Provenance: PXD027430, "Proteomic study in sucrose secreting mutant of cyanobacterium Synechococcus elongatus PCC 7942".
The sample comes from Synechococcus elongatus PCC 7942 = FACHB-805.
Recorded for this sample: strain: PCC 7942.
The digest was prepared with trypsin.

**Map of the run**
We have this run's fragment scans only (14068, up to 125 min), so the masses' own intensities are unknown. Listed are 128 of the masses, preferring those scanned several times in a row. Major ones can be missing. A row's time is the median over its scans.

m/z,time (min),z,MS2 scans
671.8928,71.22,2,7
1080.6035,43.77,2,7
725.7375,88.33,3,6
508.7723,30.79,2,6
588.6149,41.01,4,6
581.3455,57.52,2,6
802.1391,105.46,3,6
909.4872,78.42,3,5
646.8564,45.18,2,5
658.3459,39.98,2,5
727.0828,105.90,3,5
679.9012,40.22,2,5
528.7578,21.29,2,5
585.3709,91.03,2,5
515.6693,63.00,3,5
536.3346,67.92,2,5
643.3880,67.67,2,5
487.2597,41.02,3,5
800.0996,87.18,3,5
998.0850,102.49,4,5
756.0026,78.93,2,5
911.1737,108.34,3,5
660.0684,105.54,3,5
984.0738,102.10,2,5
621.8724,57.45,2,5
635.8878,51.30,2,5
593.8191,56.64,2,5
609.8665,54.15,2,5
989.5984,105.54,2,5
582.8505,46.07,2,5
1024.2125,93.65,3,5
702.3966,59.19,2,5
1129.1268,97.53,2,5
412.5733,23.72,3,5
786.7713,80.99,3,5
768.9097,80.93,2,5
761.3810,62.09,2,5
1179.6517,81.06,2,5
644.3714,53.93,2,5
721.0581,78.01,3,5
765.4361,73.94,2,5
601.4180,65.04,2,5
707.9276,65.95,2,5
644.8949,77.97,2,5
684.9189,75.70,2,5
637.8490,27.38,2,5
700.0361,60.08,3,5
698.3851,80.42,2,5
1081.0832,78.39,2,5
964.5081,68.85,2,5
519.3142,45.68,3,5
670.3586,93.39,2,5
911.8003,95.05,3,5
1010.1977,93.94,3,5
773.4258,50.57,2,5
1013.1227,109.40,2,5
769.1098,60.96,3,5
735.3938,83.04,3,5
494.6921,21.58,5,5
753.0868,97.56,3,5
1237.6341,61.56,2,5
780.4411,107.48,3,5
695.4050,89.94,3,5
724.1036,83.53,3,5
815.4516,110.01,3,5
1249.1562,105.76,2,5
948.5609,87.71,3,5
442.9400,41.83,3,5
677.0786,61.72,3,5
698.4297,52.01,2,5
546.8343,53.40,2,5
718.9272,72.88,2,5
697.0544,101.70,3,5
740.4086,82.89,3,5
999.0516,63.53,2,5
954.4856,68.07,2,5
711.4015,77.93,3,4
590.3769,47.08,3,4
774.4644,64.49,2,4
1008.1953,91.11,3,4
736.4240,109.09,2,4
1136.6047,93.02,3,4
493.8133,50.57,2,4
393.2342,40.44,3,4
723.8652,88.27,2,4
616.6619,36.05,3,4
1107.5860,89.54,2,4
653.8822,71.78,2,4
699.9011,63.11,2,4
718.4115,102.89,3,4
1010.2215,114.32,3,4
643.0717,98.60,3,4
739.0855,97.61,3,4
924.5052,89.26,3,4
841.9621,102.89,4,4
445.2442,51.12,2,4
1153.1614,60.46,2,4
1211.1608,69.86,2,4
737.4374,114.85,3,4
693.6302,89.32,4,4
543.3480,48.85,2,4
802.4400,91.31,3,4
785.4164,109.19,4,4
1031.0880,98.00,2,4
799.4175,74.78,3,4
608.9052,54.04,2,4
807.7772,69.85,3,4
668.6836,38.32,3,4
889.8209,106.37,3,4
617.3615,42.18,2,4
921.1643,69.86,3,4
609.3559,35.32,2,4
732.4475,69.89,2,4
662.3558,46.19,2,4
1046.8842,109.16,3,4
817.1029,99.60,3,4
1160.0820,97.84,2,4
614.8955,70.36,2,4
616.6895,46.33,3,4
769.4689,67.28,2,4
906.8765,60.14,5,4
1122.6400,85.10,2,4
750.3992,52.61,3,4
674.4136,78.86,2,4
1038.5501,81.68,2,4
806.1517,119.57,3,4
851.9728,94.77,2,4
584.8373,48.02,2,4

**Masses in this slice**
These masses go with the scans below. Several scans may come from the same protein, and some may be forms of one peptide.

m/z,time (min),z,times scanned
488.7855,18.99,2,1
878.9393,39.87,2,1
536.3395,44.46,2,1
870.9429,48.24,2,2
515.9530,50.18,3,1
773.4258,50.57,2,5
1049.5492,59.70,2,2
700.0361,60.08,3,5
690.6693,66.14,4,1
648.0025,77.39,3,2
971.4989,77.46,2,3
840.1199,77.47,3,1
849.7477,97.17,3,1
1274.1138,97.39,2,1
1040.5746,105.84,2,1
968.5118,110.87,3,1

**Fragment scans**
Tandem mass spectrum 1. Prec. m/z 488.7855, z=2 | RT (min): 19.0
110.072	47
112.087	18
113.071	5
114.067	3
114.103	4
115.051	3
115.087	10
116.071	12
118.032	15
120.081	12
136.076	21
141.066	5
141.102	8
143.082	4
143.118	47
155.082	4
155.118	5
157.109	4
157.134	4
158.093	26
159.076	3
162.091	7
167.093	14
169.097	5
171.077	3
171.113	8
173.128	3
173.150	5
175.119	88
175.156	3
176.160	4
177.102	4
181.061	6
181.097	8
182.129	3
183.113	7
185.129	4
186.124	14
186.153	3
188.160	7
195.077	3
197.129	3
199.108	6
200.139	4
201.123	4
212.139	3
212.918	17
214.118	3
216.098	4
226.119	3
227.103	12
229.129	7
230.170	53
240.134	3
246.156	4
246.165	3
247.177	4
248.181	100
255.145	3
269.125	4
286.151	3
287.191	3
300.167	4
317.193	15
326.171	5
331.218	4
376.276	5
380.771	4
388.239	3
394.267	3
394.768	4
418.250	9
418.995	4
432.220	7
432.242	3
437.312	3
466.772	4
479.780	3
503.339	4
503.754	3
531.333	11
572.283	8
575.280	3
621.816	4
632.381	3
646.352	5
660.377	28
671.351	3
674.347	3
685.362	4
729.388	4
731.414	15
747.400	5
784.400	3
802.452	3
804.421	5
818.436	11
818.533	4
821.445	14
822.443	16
Leading candidate: (tmt)-TSLEAAR
Confidence in the match: secure
Other possibilities: none close
Protein: Phycobilisome rod linker polypeptide (Synpcc7942_1049, Q31PE0)
Peaks accounted for:
112.087: imm R-NH3
157.109: y1-H2O
158.093: y1-NH3
175.119: y1
229.129: y2-NH3
230.170: tag ion
246.156: y2
300.167: y3-NH3
317.193: y3
331.218: b1
418.250: b2
479.780: p-H2O^2
503.339: a3
531.333: b3
632.381: a4
646.352: y6
660.377: b4
731.414: b5
802.452: b6

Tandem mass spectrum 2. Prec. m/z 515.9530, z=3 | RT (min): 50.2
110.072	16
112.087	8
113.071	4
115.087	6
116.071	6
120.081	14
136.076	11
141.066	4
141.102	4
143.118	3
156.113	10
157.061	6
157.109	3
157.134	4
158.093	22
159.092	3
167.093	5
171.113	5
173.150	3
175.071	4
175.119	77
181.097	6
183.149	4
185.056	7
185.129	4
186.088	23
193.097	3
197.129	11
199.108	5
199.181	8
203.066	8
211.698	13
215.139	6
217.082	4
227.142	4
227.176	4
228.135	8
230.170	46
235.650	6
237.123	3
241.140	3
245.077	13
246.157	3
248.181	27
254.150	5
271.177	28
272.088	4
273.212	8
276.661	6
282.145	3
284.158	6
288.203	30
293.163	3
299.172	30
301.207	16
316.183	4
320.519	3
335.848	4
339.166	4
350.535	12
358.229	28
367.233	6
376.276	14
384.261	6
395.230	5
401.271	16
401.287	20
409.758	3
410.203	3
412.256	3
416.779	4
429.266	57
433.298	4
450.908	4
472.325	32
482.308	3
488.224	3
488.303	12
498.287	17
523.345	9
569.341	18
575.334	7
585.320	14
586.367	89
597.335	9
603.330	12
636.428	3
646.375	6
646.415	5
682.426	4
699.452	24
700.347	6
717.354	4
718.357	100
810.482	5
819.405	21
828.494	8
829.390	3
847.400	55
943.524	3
Leading candidate: (tmt)-AGASSDEINAIIR
Confidence in the match: secure
Other possibilities: none close
Protein: Phycobilisome rod linker polypeptide (Synpcc7942_1049, Q31PE0)
Peaks accounted for:
112.087: imm R-NH3
157.061: int SS-H2O
157.109: y1-H2O
157.134: int AI-CO
158.093: y1-NH3
175.071: int SS
175.119: y1
185.056: int SD-H2O
185.129: int AI
186.088: int NA
199.181: int II-CO
203.066: int SD
217.082: int DE-CO
227.176: int II
228.135: int IN
230.170: tag ion
245.077: int DE
271.177: y2-NH3
273.212: a1
288.203: y2
299.172: int INA
301.207: b1
358.229: b2
384.261: y3-NH3
401.271: a3
401.287: y3
412.256: int INAI
429.266: b3
472.325: y4
498.287: b4-H2O
569.341: y5-NH3
575.334: a5
585.320: b5-H2O
586.367: y5
603.330: b5
682.426: y6-NH3
699.452: y6
700.347: b6-H2O
718.357: b6
810.482: y7-H2O
819.405: a7
828.494: y7
829.390: b7-H2O
847.400: b7
943.524: y8

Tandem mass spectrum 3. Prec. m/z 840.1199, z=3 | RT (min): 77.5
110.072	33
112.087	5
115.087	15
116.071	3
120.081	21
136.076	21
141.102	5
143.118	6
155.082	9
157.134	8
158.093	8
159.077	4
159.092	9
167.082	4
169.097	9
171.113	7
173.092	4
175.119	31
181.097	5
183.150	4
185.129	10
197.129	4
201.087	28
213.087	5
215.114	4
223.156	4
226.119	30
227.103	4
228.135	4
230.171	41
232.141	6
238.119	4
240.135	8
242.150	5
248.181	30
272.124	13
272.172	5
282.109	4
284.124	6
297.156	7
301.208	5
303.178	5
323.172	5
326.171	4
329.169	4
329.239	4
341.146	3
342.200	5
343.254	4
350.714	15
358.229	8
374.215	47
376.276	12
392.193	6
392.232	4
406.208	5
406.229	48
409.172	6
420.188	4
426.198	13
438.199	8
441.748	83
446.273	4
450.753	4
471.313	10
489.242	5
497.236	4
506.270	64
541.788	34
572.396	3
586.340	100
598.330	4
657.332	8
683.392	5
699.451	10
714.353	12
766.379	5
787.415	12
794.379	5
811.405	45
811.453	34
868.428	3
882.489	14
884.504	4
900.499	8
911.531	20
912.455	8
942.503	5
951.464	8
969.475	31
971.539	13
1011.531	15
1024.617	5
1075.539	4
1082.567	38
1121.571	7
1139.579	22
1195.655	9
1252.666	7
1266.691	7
Leading candidate: (tmt)-QLDPQAEALAIGIGTPGPADAAGR
Confidence in the match: secure
Other possibilities: none close
Protein: Xylose repressor (Synpcc7942_2111, Q31LC8)
Peaks accounted for:
112.087: imm R-NH3
141.102: int PA-CO
143.118: int IG-CO
155.082: int PG
157.134: int AL-CO
158.093: y1-NH3
159.077: int GT
169.097: int PA
171.113: int IG
173.092: int AE-CO
175.119: y1
185.129: int AL
201.087: int AE
213.087: int DP
215.114: y2-NH3
226.119: int PQ
228.135: int GIG
230.171: tag ion
232.141: y2
242.150: int AIG
272.124: int AEA
284.124: int PAD
297.156: int PQA
303.178: y3
323.172: int PGPA
326.171: int LDP
329.169: y7^2
341.146: int DPQ
358.229: b1
374.215: y4
406.208: y9^2
426.198: int PQAE
438.199: int PGPAD
471.313: b2
489.242: y5
497.236: int PQAEA
541.788: y12^2
586.340: b3
657.332: y7
683.392: b4
714.353: y8
794.379: y9-NH3
811.405: y9
811.453: b5
882.489: b6
912.455: y10
951.464: y11-H2O
969.475: y11
1011.531: b7
1082.567: b8
1121.571: y13-H2O
1139.579: y13
1195.655: b9
1252.666: y14
1266.691: b10

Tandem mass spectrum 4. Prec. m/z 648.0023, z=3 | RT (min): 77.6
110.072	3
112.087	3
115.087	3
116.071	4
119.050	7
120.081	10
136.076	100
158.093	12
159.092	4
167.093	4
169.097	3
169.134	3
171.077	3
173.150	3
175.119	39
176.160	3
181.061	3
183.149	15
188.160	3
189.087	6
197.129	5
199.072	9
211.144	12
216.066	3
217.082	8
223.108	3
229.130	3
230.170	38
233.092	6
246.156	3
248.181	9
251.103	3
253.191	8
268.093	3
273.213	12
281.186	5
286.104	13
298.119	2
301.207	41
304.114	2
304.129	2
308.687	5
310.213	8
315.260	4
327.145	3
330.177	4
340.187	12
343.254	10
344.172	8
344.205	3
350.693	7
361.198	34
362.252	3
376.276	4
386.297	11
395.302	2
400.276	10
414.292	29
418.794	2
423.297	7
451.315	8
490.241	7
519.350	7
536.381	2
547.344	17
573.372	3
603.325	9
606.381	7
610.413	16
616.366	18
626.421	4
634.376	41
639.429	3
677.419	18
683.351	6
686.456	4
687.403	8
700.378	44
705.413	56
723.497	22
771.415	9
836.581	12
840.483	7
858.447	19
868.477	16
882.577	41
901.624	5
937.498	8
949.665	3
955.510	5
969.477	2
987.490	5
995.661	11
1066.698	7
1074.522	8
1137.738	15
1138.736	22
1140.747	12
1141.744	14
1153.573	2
Leading candidate: (tmt)-LGFSAYSESAPLEWR
Confidence in the match: secure
Other possibilities: none close
Protein: Phycobilisome rod linker polypeptide (Synpcc7942_1049, Q31PE0)
Peaks accounted for:
112.087: imm R-NH3
120.081: imm F
136.076: imm Y
158.093: y1-NH3
159.092: imm W
169.097: int AP
175.119: y1
183.149: int PL-CO
189.087: int SE-CO
199.072: int SE-H2O
211.144: int PL
217.082: int SE
223.108: int YS-CO
230.170: tag ion
233.092: int YS-H2O
251.103: int YS
286.104: int SES-H2O
304.114: int SES
315.260: a1
340.187: int PLE
343.254: b1
344.172: y2-NH3
350.693: y5^2
361.198: y2
400.276: b2
490.241: y3
519.350: a3
547.344: b3
603.325: y4
606.381: a4
616.366: b4-H2O
634.376: b4
677.419: a5
683.351: y5-NH3
687.403: b5-H2O
700.378: y5
705.413: b5
771.415: y6
840.483: a6
858.447: y7
868.477: b6
937.498: b7-H2O
955.510: b7
969.477: y8-H2O
987.490: y8
1074.522: y9
1153.573: b9-H2O
Looks chimeric with: (tmt)-ALPVILLTAR (2+, m/z 648.43): y2 246.156, b2 414.292, y5 573.372, b4 610.413, y6 686.456, b5 723.497, b6 836.581, y8 882.577, b7 949.665, y9 995.661

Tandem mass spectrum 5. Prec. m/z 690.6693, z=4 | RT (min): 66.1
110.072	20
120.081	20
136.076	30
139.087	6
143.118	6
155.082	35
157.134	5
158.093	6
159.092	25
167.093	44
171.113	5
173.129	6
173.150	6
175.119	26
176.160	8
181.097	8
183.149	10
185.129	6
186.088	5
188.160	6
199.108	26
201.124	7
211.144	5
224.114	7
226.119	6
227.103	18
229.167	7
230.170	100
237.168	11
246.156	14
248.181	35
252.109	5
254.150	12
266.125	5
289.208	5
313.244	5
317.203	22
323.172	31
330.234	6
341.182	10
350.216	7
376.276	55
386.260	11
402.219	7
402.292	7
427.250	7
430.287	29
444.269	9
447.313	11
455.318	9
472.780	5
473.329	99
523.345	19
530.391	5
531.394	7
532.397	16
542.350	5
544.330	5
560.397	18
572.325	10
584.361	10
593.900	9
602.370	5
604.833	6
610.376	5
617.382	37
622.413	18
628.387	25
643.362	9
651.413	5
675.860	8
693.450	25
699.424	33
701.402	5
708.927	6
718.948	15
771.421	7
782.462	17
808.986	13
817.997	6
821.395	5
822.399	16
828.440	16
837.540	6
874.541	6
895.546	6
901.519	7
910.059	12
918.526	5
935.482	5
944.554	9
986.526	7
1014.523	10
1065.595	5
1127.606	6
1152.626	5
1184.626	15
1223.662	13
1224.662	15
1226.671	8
Leading candidate: (tmt)-SLPTPGLSPK(tmt)PTIALEPEPK(tmt)
Confidence in the match: secure
Other possibilities: none close
Protein: Uncharacterized protein (Synpcc7942_0548, Q31QT9)
Peaks accounted for:
230.170: tag ion
237.168: y2^2
289.208: a1
317.203: b1
350.216: y4^2
376.276: y1
402.292: a2
430.287: b2
455.318: y2-H2O
473.329: y2
542.350: int SPK(tmt)
584.361: y3-H2O
602.370: y3
610.376: b4-H2O
628.387: b4
699.424: y4
718.948: b10^2
782.462: b6
808.986: b12-H2O^2
817.997: b12^2
837.540: int PK(tmt)PTIA
874.541: b13^2
895.546: b7
910.059: b14^2
Looks chimeric with: (tmt)-SFGWDLAK(tmt) (2+, m/z 691.40): y2 447.313, y3 560.397, b5 822.399, y6 918.526, b6 935.482, y7 1065.595

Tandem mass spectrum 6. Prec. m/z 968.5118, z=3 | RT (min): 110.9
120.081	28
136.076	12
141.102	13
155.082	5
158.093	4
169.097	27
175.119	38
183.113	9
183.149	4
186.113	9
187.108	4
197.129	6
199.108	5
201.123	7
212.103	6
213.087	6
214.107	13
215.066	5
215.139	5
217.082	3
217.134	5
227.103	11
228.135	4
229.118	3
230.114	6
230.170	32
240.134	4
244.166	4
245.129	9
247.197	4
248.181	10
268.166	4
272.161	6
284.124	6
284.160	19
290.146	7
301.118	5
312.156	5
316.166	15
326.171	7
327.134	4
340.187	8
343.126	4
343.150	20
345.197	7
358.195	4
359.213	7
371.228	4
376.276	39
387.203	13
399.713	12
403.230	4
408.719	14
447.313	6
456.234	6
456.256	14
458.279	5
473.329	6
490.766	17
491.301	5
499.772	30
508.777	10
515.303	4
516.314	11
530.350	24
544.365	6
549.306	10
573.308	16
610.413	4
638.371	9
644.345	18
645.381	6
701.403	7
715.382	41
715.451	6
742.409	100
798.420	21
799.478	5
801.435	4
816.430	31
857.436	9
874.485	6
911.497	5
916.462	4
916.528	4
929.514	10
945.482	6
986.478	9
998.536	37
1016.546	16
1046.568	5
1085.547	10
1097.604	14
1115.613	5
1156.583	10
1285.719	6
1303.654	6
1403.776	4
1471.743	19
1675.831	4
Leading candidate: (tmt)-EVDAATLSVIGFPAFAVEDPELIDR
Confidence in the match: secure
Other possibilities: none close
Protein: Phosphorylase kinase alpha subunit (Synpcc7942_1650, Q31MN9)
Peaks accounted for:
120.081: imm F
141.102: int PA-CO
158.093: y1-NH3
169.097: int PA
175.119: y1
183.113: int LS-H2O
187.108: int SV
197.129: int TL-H2O
199.108: int PE-CO
201.123: int LS
213.087: int DP
215.139: int TL
217.134: int FP-CO
227.103: int PE
229.118: int VE
230.170: tag ion
245.129: int FP
290.146: y2
316.166: int FPA
340.187: int PEL
359.213: b1
387.203: int PAFA
403.230: y3
458.279: b2
516.314: y4
573.308: b3
644.345: b4
715.382: b5
742.409: y6
798.420: b6-H2O
816.430: b6
857.436: y7
911.497: b7-H2O
929.514: b7
986.478: y8
998.536: b8-H2O
1016.546: b8
1085.547: y9
1097.604: b9-H2O
1115.613: b9
1156.583: y10
1285.719: b11
1303.654: y11
1471.743: y13
1675.831: y15

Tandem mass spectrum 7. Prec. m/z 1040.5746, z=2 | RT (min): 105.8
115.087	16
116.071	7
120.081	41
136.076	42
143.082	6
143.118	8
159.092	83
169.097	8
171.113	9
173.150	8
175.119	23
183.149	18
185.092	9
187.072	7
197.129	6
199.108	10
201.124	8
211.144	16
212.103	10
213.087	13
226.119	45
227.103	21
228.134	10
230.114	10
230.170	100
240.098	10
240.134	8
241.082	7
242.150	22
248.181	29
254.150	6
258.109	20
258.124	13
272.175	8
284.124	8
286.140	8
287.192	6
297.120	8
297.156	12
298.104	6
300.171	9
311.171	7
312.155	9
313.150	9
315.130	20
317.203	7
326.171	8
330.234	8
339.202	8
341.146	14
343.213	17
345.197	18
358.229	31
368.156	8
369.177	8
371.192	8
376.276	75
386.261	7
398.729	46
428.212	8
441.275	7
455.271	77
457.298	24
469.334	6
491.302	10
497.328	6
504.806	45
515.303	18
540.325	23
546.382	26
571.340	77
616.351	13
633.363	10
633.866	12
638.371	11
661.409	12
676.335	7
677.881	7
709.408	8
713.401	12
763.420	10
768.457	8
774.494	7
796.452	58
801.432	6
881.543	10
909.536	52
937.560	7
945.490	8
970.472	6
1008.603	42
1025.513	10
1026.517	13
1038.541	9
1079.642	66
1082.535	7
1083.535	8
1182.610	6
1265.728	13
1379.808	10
Leading candidate: (tmt)-QVNPQIVAWLQEGVAAAG
Confidence in the match: probable
Other possibilities: none close
Protein: AB hydrolase-1 domain-containing protein (Synpcc7942_0234, Q31RQ3)
Peaks accounted for:
159.092: imm W
228.134: int GVA
230.170: tag ion
242.150: int VAA
286.140: int EGV
297.120: int QEG-H2O
311.171: int VNP
315.130: int QEG
330.234: a1
339.202: int PQI
358.229: b1
371.192: int LQE
428.212: int LQEG
457.298: b2
571.340: b3
768.457: a5
796.452: b5
881.543: a6
909.536: b6
1008.603: b7
1079.642: b8
1265.728: b9

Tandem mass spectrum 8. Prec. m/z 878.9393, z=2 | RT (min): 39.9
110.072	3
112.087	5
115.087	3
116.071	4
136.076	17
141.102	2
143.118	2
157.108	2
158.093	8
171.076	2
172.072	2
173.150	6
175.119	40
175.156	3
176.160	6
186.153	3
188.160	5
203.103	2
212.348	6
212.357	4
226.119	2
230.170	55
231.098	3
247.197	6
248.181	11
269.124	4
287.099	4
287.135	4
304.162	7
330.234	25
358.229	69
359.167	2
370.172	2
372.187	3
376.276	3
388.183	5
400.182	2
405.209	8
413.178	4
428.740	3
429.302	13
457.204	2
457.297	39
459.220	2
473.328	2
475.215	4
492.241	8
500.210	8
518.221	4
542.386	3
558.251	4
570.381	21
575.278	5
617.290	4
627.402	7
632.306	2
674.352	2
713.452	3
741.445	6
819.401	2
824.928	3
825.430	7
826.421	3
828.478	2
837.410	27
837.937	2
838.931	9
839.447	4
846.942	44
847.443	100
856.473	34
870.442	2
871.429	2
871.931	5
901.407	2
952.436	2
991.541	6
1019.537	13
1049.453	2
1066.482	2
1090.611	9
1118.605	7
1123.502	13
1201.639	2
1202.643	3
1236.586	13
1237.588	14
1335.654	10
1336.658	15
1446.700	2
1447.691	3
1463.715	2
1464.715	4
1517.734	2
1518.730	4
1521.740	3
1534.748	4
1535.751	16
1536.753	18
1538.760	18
Leading candidate: (tmt)-QVLGNDYVM(ox)STER
Confidence in the match: secure
Other possibilities: none close
Protein: Phycobilisome rod linker polypeptide (Synpcc7942_1049, Q31PE0)
Peaks accounted for:
112.087: imm R-NH3
136.076: imm Y
157.108: y1-H2O
158.093: y1-NH3
175.119: y1
230.170: tag ion
287.099: int GND
287.135: y2-NH3
304.162: y2
330.234: a1
358.229: b1
388.183: y3-NH3
400.182: int LGND
405.209: y3
429.302: a2
457.297: b2
475.215: y4-NH3
492.241: y4
500.210: y8-NH3^2
542.386: a3
570.381: b3
575.278: y5-CH4SO
627.402: b4
674.352: y6-CH4SO
713.452: a5
741.445: b5
828.478: a6
837.410: y7-CH4SO
839.447: b6-NH3
846.942: p-CH4SO^2
856.473: b6
901.407: y7
952.436: y8-CH4SO
991.541: a7
1019.537: b7
1066.482: y9-CH4SO
1090.611: a8
1118.605: b8
1123.502: y10-CH4SO
1201.639: b9-CH4SO
1202.643: b9-CH4SO iso1
1236.586: y11-CH4SO
1237.588: y11-CH4SO iso1
1335.654: b10-NH3
1336.658: b10-NH3 iso1

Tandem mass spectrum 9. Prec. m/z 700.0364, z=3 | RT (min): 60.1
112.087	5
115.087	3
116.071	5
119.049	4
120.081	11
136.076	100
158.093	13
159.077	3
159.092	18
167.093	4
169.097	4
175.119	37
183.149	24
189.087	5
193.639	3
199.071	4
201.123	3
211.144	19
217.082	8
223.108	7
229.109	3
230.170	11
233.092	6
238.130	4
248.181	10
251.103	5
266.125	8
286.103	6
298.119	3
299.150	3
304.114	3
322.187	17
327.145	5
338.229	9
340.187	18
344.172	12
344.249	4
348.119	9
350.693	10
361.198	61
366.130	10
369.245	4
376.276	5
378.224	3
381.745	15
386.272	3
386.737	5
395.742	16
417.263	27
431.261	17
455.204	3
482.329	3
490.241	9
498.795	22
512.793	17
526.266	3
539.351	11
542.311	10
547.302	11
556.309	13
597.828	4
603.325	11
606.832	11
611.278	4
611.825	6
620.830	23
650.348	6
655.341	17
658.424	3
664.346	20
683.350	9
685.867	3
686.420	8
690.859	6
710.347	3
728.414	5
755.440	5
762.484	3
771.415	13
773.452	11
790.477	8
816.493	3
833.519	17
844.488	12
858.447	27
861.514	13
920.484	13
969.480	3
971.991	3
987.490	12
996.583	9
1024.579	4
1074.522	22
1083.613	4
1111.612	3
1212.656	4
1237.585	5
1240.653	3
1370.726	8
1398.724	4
Compared with scan 4, the neutral mass is about 156.10 Da heavier. The peaks in common include that scan's y2, y3, y4, y5^2, y6, y7, y8 and y9. Moved by the same mass: scan 4's b4 to 790.477 (b5 here), b5 to 861.514 (b6 here), b6 to 1024.579 (b7 here), b7 to 1111.612 (b8 here).
Leading candidate: (tmt)-RLGFSAYSESAPLEWR
Confidence in the match: secure
Other possibilities: none close
Protein: Phycobilisome rod linker polypeptide (Synpcc7942_1049, Q31PE0)
Peaks accounted for:
112.087: imm R-NH3
120.081: imm F
136.076: imm Y
158.093: y1-NH3
159.077: int SA
159.092: imm W
169.097: int AP
175.119: y1
183.149: int PL-CO
189.087: int SE-CO
193.639: b1^2
199.071: int SE-H2O
211.144: int PL
217.082: int SE
223.108: int YS-CO
230.170: tag ion
233.092: int YS-H2O
251.103: int YS
286.103: int SES-H2O
304.114: int SES
340.187: int PLE
344.172: y2-NH3
350.693: y5^2
361.198: y2
386.272: b1
386.737: b5-H2O^2
395.742: b5^2
431.261: b6^2
482.329: b2-NH3
490.241: y3
512.793: b7^2
526.266: int PLEW
539.351: b3-NH3
547.302: b8-H2O^2
556.309: b8^2
603.325: y4
611.825: b9-H2O^2
620.830: b9^2
655.341: b10-H2O^2
664.346: b10^2
683.350: y5-NH3
686.420: b4-NH3
690.859: b11-H2O^2
762.484: a5
771.415: y6
773.452: b5-NH3
790.477: b5
833.519: a6
844.488: b6-NH3
858.447: y7
861.514: b6
969.480: y8-H2O
987.490: y8
996.583: a7
1024.579: b7
1074.522: y9
1083.613: a8
1111.612: b8
1212.656: a9
1237.585: y10
1240.653: b9
1370.726: a11
1398.724: b11

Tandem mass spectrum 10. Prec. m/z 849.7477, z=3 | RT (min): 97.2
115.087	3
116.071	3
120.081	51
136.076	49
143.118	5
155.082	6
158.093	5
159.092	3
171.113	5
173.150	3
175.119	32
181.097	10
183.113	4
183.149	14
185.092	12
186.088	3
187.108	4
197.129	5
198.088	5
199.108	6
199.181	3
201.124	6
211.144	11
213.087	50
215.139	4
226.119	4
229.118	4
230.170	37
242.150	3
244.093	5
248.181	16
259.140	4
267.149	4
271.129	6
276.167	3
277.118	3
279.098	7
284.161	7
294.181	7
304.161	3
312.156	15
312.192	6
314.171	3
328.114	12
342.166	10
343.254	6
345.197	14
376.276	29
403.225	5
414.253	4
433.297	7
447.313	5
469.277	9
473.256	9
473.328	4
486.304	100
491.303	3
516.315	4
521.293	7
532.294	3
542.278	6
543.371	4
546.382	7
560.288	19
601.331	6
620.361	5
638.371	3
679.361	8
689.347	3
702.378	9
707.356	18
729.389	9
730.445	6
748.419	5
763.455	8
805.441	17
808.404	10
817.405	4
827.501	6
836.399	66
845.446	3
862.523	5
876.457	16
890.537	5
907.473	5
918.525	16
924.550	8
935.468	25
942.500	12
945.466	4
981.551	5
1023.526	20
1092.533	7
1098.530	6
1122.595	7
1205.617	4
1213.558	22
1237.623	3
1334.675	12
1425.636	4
Leading candidate: (tmt)-DQSFEVYDPDVFFQDPLTR
Confidence in the match: secure
Other possibilities: none close
Protein: SnoaL-like domain-containing protein (Synpcc7942_1258, Q31NT1)
Peaks accounted for:
120.081: imm F
136.076: imm Y
158.093: y1-NH3
175.119: y1
183.149: int PL-CO
185.092: int DP-CO
197.129: int LT-H2O
201.124: int EV-CO
211.144: int PL
213.087: int DP
215.139: int LT
229.118: int EV
230.170: tag ion
244.093: int QD
259.140: y2-NH3
276.167: y2
277.118: int FE
279.098: int YD
294.181: int PLT-H2O
312.156: int PDV
312.192: int PLT
328.114: int DPD
345.197: b1
469.277: y4-NH3
473.256: b2
486.304: y4
532.294: a3
542.278: b3-H2O
560.288: b3
601.331: y5
679.361: a4
689.347: b4-H2O
707.356: b4
729.389: y6
808.404: a5
836.399: b5
876.457: y7
907.473: a6
935.468: b6
1023.526: y8
1098.530: b7
1122.595: y9
1213.558: b8
1237.623: y10
1334.675: y11
1425.636: b10

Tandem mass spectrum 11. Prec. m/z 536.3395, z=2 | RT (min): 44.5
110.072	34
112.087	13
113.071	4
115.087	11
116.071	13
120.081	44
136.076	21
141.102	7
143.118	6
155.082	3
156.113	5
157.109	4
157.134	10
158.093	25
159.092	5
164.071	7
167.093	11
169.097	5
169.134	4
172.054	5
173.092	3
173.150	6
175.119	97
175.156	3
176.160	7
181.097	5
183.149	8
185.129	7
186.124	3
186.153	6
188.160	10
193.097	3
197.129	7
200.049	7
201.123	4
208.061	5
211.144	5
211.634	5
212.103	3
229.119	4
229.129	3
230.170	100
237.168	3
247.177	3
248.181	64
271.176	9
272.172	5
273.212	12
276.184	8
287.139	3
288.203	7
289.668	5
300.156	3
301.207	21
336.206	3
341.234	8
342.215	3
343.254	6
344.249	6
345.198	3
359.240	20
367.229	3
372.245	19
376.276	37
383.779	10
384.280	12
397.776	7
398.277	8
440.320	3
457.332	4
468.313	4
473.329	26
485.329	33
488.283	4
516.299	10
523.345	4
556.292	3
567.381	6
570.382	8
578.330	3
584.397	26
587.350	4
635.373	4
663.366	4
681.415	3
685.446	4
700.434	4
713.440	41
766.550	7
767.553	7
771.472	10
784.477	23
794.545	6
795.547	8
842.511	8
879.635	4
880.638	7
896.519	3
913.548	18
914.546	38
Leading candidate: (tmt)-AALVEAIR
Confidence in the match: secure
Other possibilities: none close
Protein: Xylose repressor (Synpcc7942_2111, Q31LC8)
Peaks accounted for:
112.087: imm R-NH3
157.109: y1-H2O
158.093: y1-NH3
175.119: y1
230.170: tag ion
271.176: y2-NH3
273.212: a1
288.203: y2
300.156: int VEA
301.207: b1
342.215: y3-NH3
344.249: a2
359.240: y3
372.245: b2
457.332: a3
485.329: b3
488.283: y4
584.397: b4
587.350: y5
685.446: a5
700.434: y6
713.440: b5
771.472: y7
784.477: b6

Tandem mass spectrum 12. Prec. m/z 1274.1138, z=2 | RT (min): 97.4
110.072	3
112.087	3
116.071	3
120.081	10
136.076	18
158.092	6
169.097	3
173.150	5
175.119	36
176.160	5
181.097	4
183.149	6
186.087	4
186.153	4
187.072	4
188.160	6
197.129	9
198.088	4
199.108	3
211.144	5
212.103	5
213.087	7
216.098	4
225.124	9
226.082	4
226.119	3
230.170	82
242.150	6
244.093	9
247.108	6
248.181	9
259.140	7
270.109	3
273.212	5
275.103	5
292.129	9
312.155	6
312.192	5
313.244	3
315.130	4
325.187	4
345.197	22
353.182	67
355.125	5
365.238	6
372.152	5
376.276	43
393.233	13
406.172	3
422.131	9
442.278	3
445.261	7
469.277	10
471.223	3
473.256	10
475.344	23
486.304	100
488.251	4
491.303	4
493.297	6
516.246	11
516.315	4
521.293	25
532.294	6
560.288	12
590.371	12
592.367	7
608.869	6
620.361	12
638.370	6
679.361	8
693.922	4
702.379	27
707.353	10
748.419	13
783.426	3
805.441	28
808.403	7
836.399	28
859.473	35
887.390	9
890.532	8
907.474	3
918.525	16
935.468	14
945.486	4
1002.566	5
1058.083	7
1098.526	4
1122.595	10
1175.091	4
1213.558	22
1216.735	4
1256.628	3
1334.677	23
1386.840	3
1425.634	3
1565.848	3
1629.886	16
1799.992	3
The same neutral mass as scan 10, in a different charge state and at about the same time. Recurring here: that scan's b6, b7, b8, b10, y1, y4, y9 and y11.
Leading candidate: (tmt)-DQSFEVYDPDVFFQDPLTR
Confidence in the match: secure
Other possibilities: none close
Protein: SnoaL-like domain-containing protein (Synpcc7942_1258, Q31NT1)
Peaks accounted for:
112.087: imm R-NH3
120.081: imm F
136.076: imm Y
158.092: y1-NH3
175.119: y1
230.170: tag ion
259.140: y2-NH3
312.155: int PDV
312.192: int PLT
345.197: b1
445.261: a2
469.277: y4-NH3
473.256: b2
486.304: y4
532.294: a3
560.288: b3
679.361: a4
707.353: b4
808.403: a5
836.399: b5
907.474: a6
935.468: b6
1098.526: b7
1122.595: y9
1213.558: b8
1334.677: y11
1425.634: b10

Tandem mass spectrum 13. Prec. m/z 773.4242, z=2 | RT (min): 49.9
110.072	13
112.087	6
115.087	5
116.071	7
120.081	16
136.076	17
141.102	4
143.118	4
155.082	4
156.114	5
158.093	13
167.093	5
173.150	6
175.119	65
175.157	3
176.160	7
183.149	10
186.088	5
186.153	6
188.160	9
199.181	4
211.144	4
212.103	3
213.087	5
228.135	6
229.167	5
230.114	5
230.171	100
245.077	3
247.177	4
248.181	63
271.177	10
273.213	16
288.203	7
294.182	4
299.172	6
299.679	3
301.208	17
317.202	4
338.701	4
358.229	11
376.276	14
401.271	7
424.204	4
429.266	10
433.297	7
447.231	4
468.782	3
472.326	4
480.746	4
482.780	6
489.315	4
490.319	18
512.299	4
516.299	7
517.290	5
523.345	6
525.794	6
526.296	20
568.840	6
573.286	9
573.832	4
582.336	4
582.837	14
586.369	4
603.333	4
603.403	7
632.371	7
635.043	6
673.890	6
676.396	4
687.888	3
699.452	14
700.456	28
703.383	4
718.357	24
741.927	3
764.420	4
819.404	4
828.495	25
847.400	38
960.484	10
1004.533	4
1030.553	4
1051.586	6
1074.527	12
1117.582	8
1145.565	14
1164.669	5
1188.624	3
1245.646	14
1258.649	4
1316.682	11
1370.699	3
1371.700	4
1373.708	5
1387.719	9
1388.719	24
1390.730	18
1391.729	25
The same neutral mass as scan 2, at another charge and at about the same time. The peaks in common include scan 2's b6, b7, y1, y2, y4, y5, y6 and y7.
Leading candidate: (tmt)-AGASSDEINAIIR
Confidence in the match: secure
Other possibilities: none close
Protein: Phycobilisome rod linker polypeptide (Synpcc7942_1049, Q31PE0)
Peaks accounted for:
112.087: imm R-NH3
158.093: y1-NH3
175.119: y1
230.171: tag ion
271.177: y2-NH3
273.213: a1
288.203: y2
299.172: int INA
301.208: b1
358.229: b2
401.271: a3
429.266: b3
472.326: y4
516.299: b4
586.369: y5
603.333: b5
699.452: y6
718.357: b6
764.420: p-H2O^2
819.404: a7
828.495: y7
847.400: b7
960.484: b8
1030.553: y9
1074.527: b9
1117.582: y10
1145.565: b10
1188.624: y11
1245.646: y12
1258.649: b11

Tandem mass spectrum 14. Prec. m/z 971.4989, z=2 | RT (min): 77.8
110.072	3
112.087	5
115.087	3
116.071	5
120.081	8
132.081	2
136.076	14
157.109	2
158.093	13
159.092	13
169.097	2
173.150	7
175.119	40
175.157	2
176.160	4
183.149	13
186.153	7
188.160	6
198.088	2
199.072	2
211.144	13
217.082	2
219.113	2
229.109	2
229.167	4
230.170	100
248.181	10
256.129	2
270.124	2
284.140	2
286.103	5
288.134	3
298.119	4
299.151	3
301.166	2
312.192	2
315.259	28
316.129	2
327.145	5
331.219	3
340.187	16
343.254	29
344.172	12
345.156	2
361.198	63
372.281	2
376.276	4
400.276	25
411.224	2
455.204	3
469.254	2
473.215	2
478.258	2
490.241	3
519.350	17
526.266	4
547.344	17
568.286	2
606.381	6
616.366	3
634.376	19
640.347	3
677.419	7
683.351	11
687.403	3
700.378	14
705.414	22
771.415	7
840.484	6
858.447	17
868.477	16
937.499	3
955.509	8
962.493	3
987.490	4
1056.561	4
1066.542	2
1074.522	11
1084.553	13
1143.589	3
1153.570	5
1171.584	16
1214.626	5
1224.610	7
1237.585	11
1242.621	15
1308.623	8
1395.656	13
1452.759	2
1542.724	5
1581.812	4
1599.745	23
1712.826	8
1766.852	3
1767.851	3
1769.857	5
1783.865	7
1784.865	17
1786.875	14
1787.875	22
The same neutral mass as scan 4, in a different charge state and at about the same time. The peaks in common include that scan's y1, y2, y3, y5, y6, y7, y8 and y9.
Leading candidate: (tmt)-LGFSAYSESAPLEWR
Confidence in the match: secure
Other possibilities: none close
Protein: Phycobilisome rod linker polypeptide (Synpcc7942_1049, Q31PE0)
Peaks accounted for:
112.087: imm R-NH3
120.081: imm F
136.076: imm Y
157.109: y1-H2O
158.093: y1-NH3
159.092: imm W
169.097: int AP
175.119: y1
183.149: int PL-CO
199.072: int SE-H2O
211.144: int PL
217.082: int SE
230.170: tag ion
256.129: int SAP
288.134: int EW-CO
298.119: int EW-H2O
315.259: a1
316.129: int EW
340.187: int PLE
343.254: b1
344.172: y2-NH3
361.198: y2
372.281: a2
400.276: b2
411.224: int APLE
473.215: y3-NH3
490.241: y3
519.350: a3
526.266: int PLEW
547.344: b3
606.381: a4
616.366: b4-H2O
634.376: b4
677.419: a5
683.351: y5-NH3
687.403: b5-H2O
700.378: y5
705.414: b5
771.415: y6
840.484: a6
858.447: y7
868.477: b6
937.499: b7-H2O
955.509: b7
962.493: p-H2O^2
987.490: y8
1056.561: a8
1066.542: b8-H2O
1074.522: y9
1084.553: b8
1143.589: a9
1153.570: b9-H2O
1171.584: b9
1214.626: a10
1224.610: b10-H2O
1237.585: y10
1242.621: b10
1308.623: y11
1395.656: y12
1452.759: b12
1542.724: y13
1581.812: b13
1599.745: y14

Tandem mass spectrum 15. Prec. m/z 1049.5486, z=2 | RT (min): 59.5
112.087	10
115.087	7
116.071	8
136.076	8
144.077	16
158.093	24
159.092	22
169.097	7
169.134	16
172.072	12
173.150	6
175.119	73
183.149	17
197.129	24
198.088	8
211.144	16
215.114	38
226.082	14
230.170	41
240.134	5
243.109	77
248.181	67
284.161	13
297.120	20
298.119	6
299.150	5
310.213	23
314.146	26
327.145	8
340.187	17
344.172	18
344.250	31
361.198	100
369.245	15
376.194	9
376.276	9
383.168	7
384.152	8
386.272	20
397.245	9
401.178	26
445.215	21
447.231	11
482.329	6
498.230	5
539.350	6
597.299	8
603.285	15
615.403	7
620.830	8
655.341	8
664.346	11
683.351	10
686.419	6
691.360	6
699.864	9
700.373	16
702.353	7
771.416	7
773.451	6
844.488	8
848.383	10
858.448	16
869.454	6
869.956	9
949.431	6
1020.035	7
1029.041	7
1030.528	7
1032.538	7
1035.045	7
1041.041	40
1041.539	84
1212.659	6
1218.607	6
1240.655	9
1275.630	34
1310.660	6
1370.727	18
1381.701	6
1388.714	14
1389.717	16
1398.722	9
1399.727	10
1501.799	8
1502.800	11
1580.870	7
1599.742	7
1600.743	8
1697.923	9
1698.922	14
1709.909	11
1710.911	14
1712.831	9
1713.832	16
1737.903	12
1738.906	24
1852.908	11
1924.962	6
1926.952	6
Same neutral mass as scan 9, at another charge. Recurring here: that scan's b9, b9^2, b10^2, b11, y1, y2, y6 and y7.
Leading candidate: (tmt)-RLGFSAYSESAPLEWR
Confidence in the match: probable
Other possibilities: none close
Protein: Phycobilisome rod linker polypeptide (Synpcc7942_1049, Q31PE0)
Peaks accounted for:
112.087: imm R-NH3
136.076: imm Y
158.093: y1-NH3
159.092: imm W
175.119: y1
230.170: tag ion
340.187: int PLE
344.172: y2-NH3
361.198: y2
386.272: b1
482.329: b2-NH3
539.350: b3-NH3
620.830: b9^2
655.341: b10-H2O^2
664.346: b10^2
683.351: y5-NH3
686.419: b4-NH3
699.864: b11^2
700.373: y5
771.416: y6
773.451: b5-NH3
844.488: b6-NH3
858.448: y7
869.454: b14^2
869.956: b14^2 iso1
1041.041: p-NH3^2
1041.539: p-NH3^2 iso1
1212.659: a9
1240.655: b9
1310.660: b10-NH3
1370.727: a11
1381.701: b11-NH3
1398.722: b11
1399.727: b11 iso1
1599.742: y14
1600.743: y14 iso1
1709.909: a14
1710.911: a14 iso1
1712.831: y15
1713.832: y15 iso1
1737.903: b14
1738.906: b14 iso1

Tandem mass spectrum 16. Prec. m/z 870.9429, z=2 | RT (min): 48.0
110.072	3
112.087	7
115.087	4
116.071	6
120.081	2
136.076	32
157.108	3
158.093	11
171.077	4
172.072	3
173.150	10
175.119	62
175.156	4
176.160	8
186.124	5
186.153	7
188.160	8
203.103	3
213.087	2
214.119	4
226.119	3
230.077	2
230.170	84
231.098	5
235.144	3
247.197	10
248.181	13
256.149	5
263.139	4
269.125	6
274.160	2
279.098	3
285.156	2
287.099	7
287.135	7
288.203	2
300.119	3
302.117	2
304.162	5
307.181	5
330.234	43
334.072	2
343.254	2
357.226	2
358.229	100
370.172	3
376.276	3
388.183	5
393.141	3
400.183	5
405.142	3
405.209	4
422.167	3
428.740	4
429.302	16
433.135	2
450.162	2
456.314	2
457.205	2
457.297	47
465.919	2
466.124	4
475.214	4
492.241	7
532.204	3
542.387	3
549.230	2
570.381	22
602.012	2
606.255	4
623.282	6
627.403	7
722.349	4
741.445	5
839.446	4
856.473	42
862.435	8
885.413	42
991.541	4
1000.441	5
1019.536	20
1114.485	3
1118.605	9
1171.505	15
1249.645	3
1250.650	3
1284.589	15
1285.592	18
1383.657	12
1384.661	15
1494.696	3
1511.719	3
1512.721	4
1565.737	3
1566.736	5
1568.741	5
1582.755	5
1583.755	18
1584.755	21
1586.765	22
Against scan 8, this peptide measures about 15.99 Da lighter. Recurring here: that scan's b5, b6, b7, b8, y1, y2, y3 and y4. Shifted by that mass: that scan's y7 to 885.413.
Leading candidate: (tmt)-QVLGNDYVMSTER
Confidence in the match: secure
Other possibilities: none close
Protein: Phycobilisome rod linker polypeptide (Synpcc7942_1049, Q31PE0)
Peaks accounted for:
112.087: imm R-NH3
136.076: imm Y
157.108: y1-H2O
158.093: y1-NH3
172.072: int GN
175.119: y1
203.103: int TE-CO
213.087: int TE-H2O
230.077: int ND
230.170: tag ion
231.098: int TE
235.144: int YV-CO
263.139: int YV
279.098: int DY
285.156: int LGN
287.099: int GND
287.135: y2-NH3
304.162: y2
330.234: a1
358.229: b1
388.183: y3-NH3
393.141: int NDY
400.183: int LGND
405.209: y3
429.302: a2
450.162: int GNDY
457.297: b2
475.214: y4-NH3
492.241: y4
542.387: a3
549.230: y9-NH3^2
570.381: b3
606.255: y5-NH3
623.282: y5
627.403: b4
722.349: y6
741.445: b5
839.446: b6-NH3
856.473: b6
862.435: p-NH3^2
885.413: y7
991.541: a7
1000.441: y8
1019.536: b7
1114.485: y9
1118.605: b8
1171.505: y10
1249.645: b9
1250.650: b9 iso1
1284.589: y11
1285.592: y11 iso1
1383.657: y12
1384.661: y12 iso1

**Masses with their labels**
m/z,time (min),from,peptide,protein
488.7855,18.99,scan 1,(tmt)-TSLEAAR,Phycobilisome rod linker polypeptide (Q31PE0)
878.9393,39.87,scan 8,(tmt)-QVLGNDYVM(ox)STER,Phycobilisome rod linker polypeptide (Q31PE0)
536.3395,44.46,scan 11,(tmt)-AALVEAIR,Xylose repressor (Q31LC8)
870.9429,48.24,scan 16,(tmt)-QVLGNDYVMSTER,Phycobilisome rod linker polypeptide (Q31PE0)
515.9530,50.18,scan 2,(tmt)-AGASSDEINAIIR,Phycobilisome rod linker polypeptide (Q31PE0)
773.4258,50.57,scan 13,(tmt)-AGASSDEINAIIR,Phycobilisome rod linker polypeptide (Q31PE0)
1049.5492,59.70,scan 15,(tmt)-RLGFSAYSESAPLEWR,Phycobilisome rod linker polypeptide (Q31PE0)
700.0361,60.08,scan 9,(tmt)-RLGFSAYSESAPLEWR,Phycobilisome rod linker polypeptide (Q31PE0)
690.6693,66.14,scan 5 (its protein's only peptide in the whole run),(tmt)-SLPTPGLSPK(tmt)PTIALEPEPK(tmt),Uncharacterized protein (Q31QT9) (rests on one peptide)
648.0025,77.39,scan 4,(tmt)-LGFSAYSESAPLEWR,Phycobilisome rod linker polypeptide (Q31PE0)
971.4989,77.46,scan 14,(tmt)-LGFSAYSESAPLEWR,Phycobilisome rod linker polypeptide (Q31PE0)
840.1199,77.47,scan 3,(tmt)-QLDPQAEALAIGIGTPGPADAAGR,Xylose repressor (Q31LC8)
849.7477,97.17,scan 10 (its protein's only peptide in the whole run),(tmt)-DQSFEVYDPDVFFQDPLTR,SnoaL-like domain-containing protein (Q31NT1) (rests on one peptide)
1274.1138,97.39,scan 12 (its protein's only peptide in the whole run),(tmt)-DQSFEVYDPDVFFQDPLTR,SnoaL-like domain-containing protein (Q31NT1) (rests on one peptide)
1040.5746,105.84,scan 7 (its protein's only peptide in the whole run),(tmt)-QVNPQIVAWLQEGVAAAG,AB hydrolase-1 domain-containing protein (Q31RQ3) (rests on one peptide)
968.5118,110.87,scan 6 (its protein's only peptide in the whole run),(tmt)-EVDAATLSVIGFPAFAVEDPELIDR,Phosphorylase kinase alpha subunit (Q31MN9) (rests on one peptide)

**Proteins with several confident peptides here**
- Scans 1, 2, 4, 8, 9, 13, 14, 15 and 16: 5 peptides of Phycobilisome rod linker polypeptide (Synpcc7942_1049, Q31PE0). These scans cover residues 2-37 and 42-54 of its 273 residues.
- Scans 3 and 11: 2 peptides of Xylose repressor (Synpcc7942_2111, Q31LC8). These scans cover residues 47-78 of its 302 residues.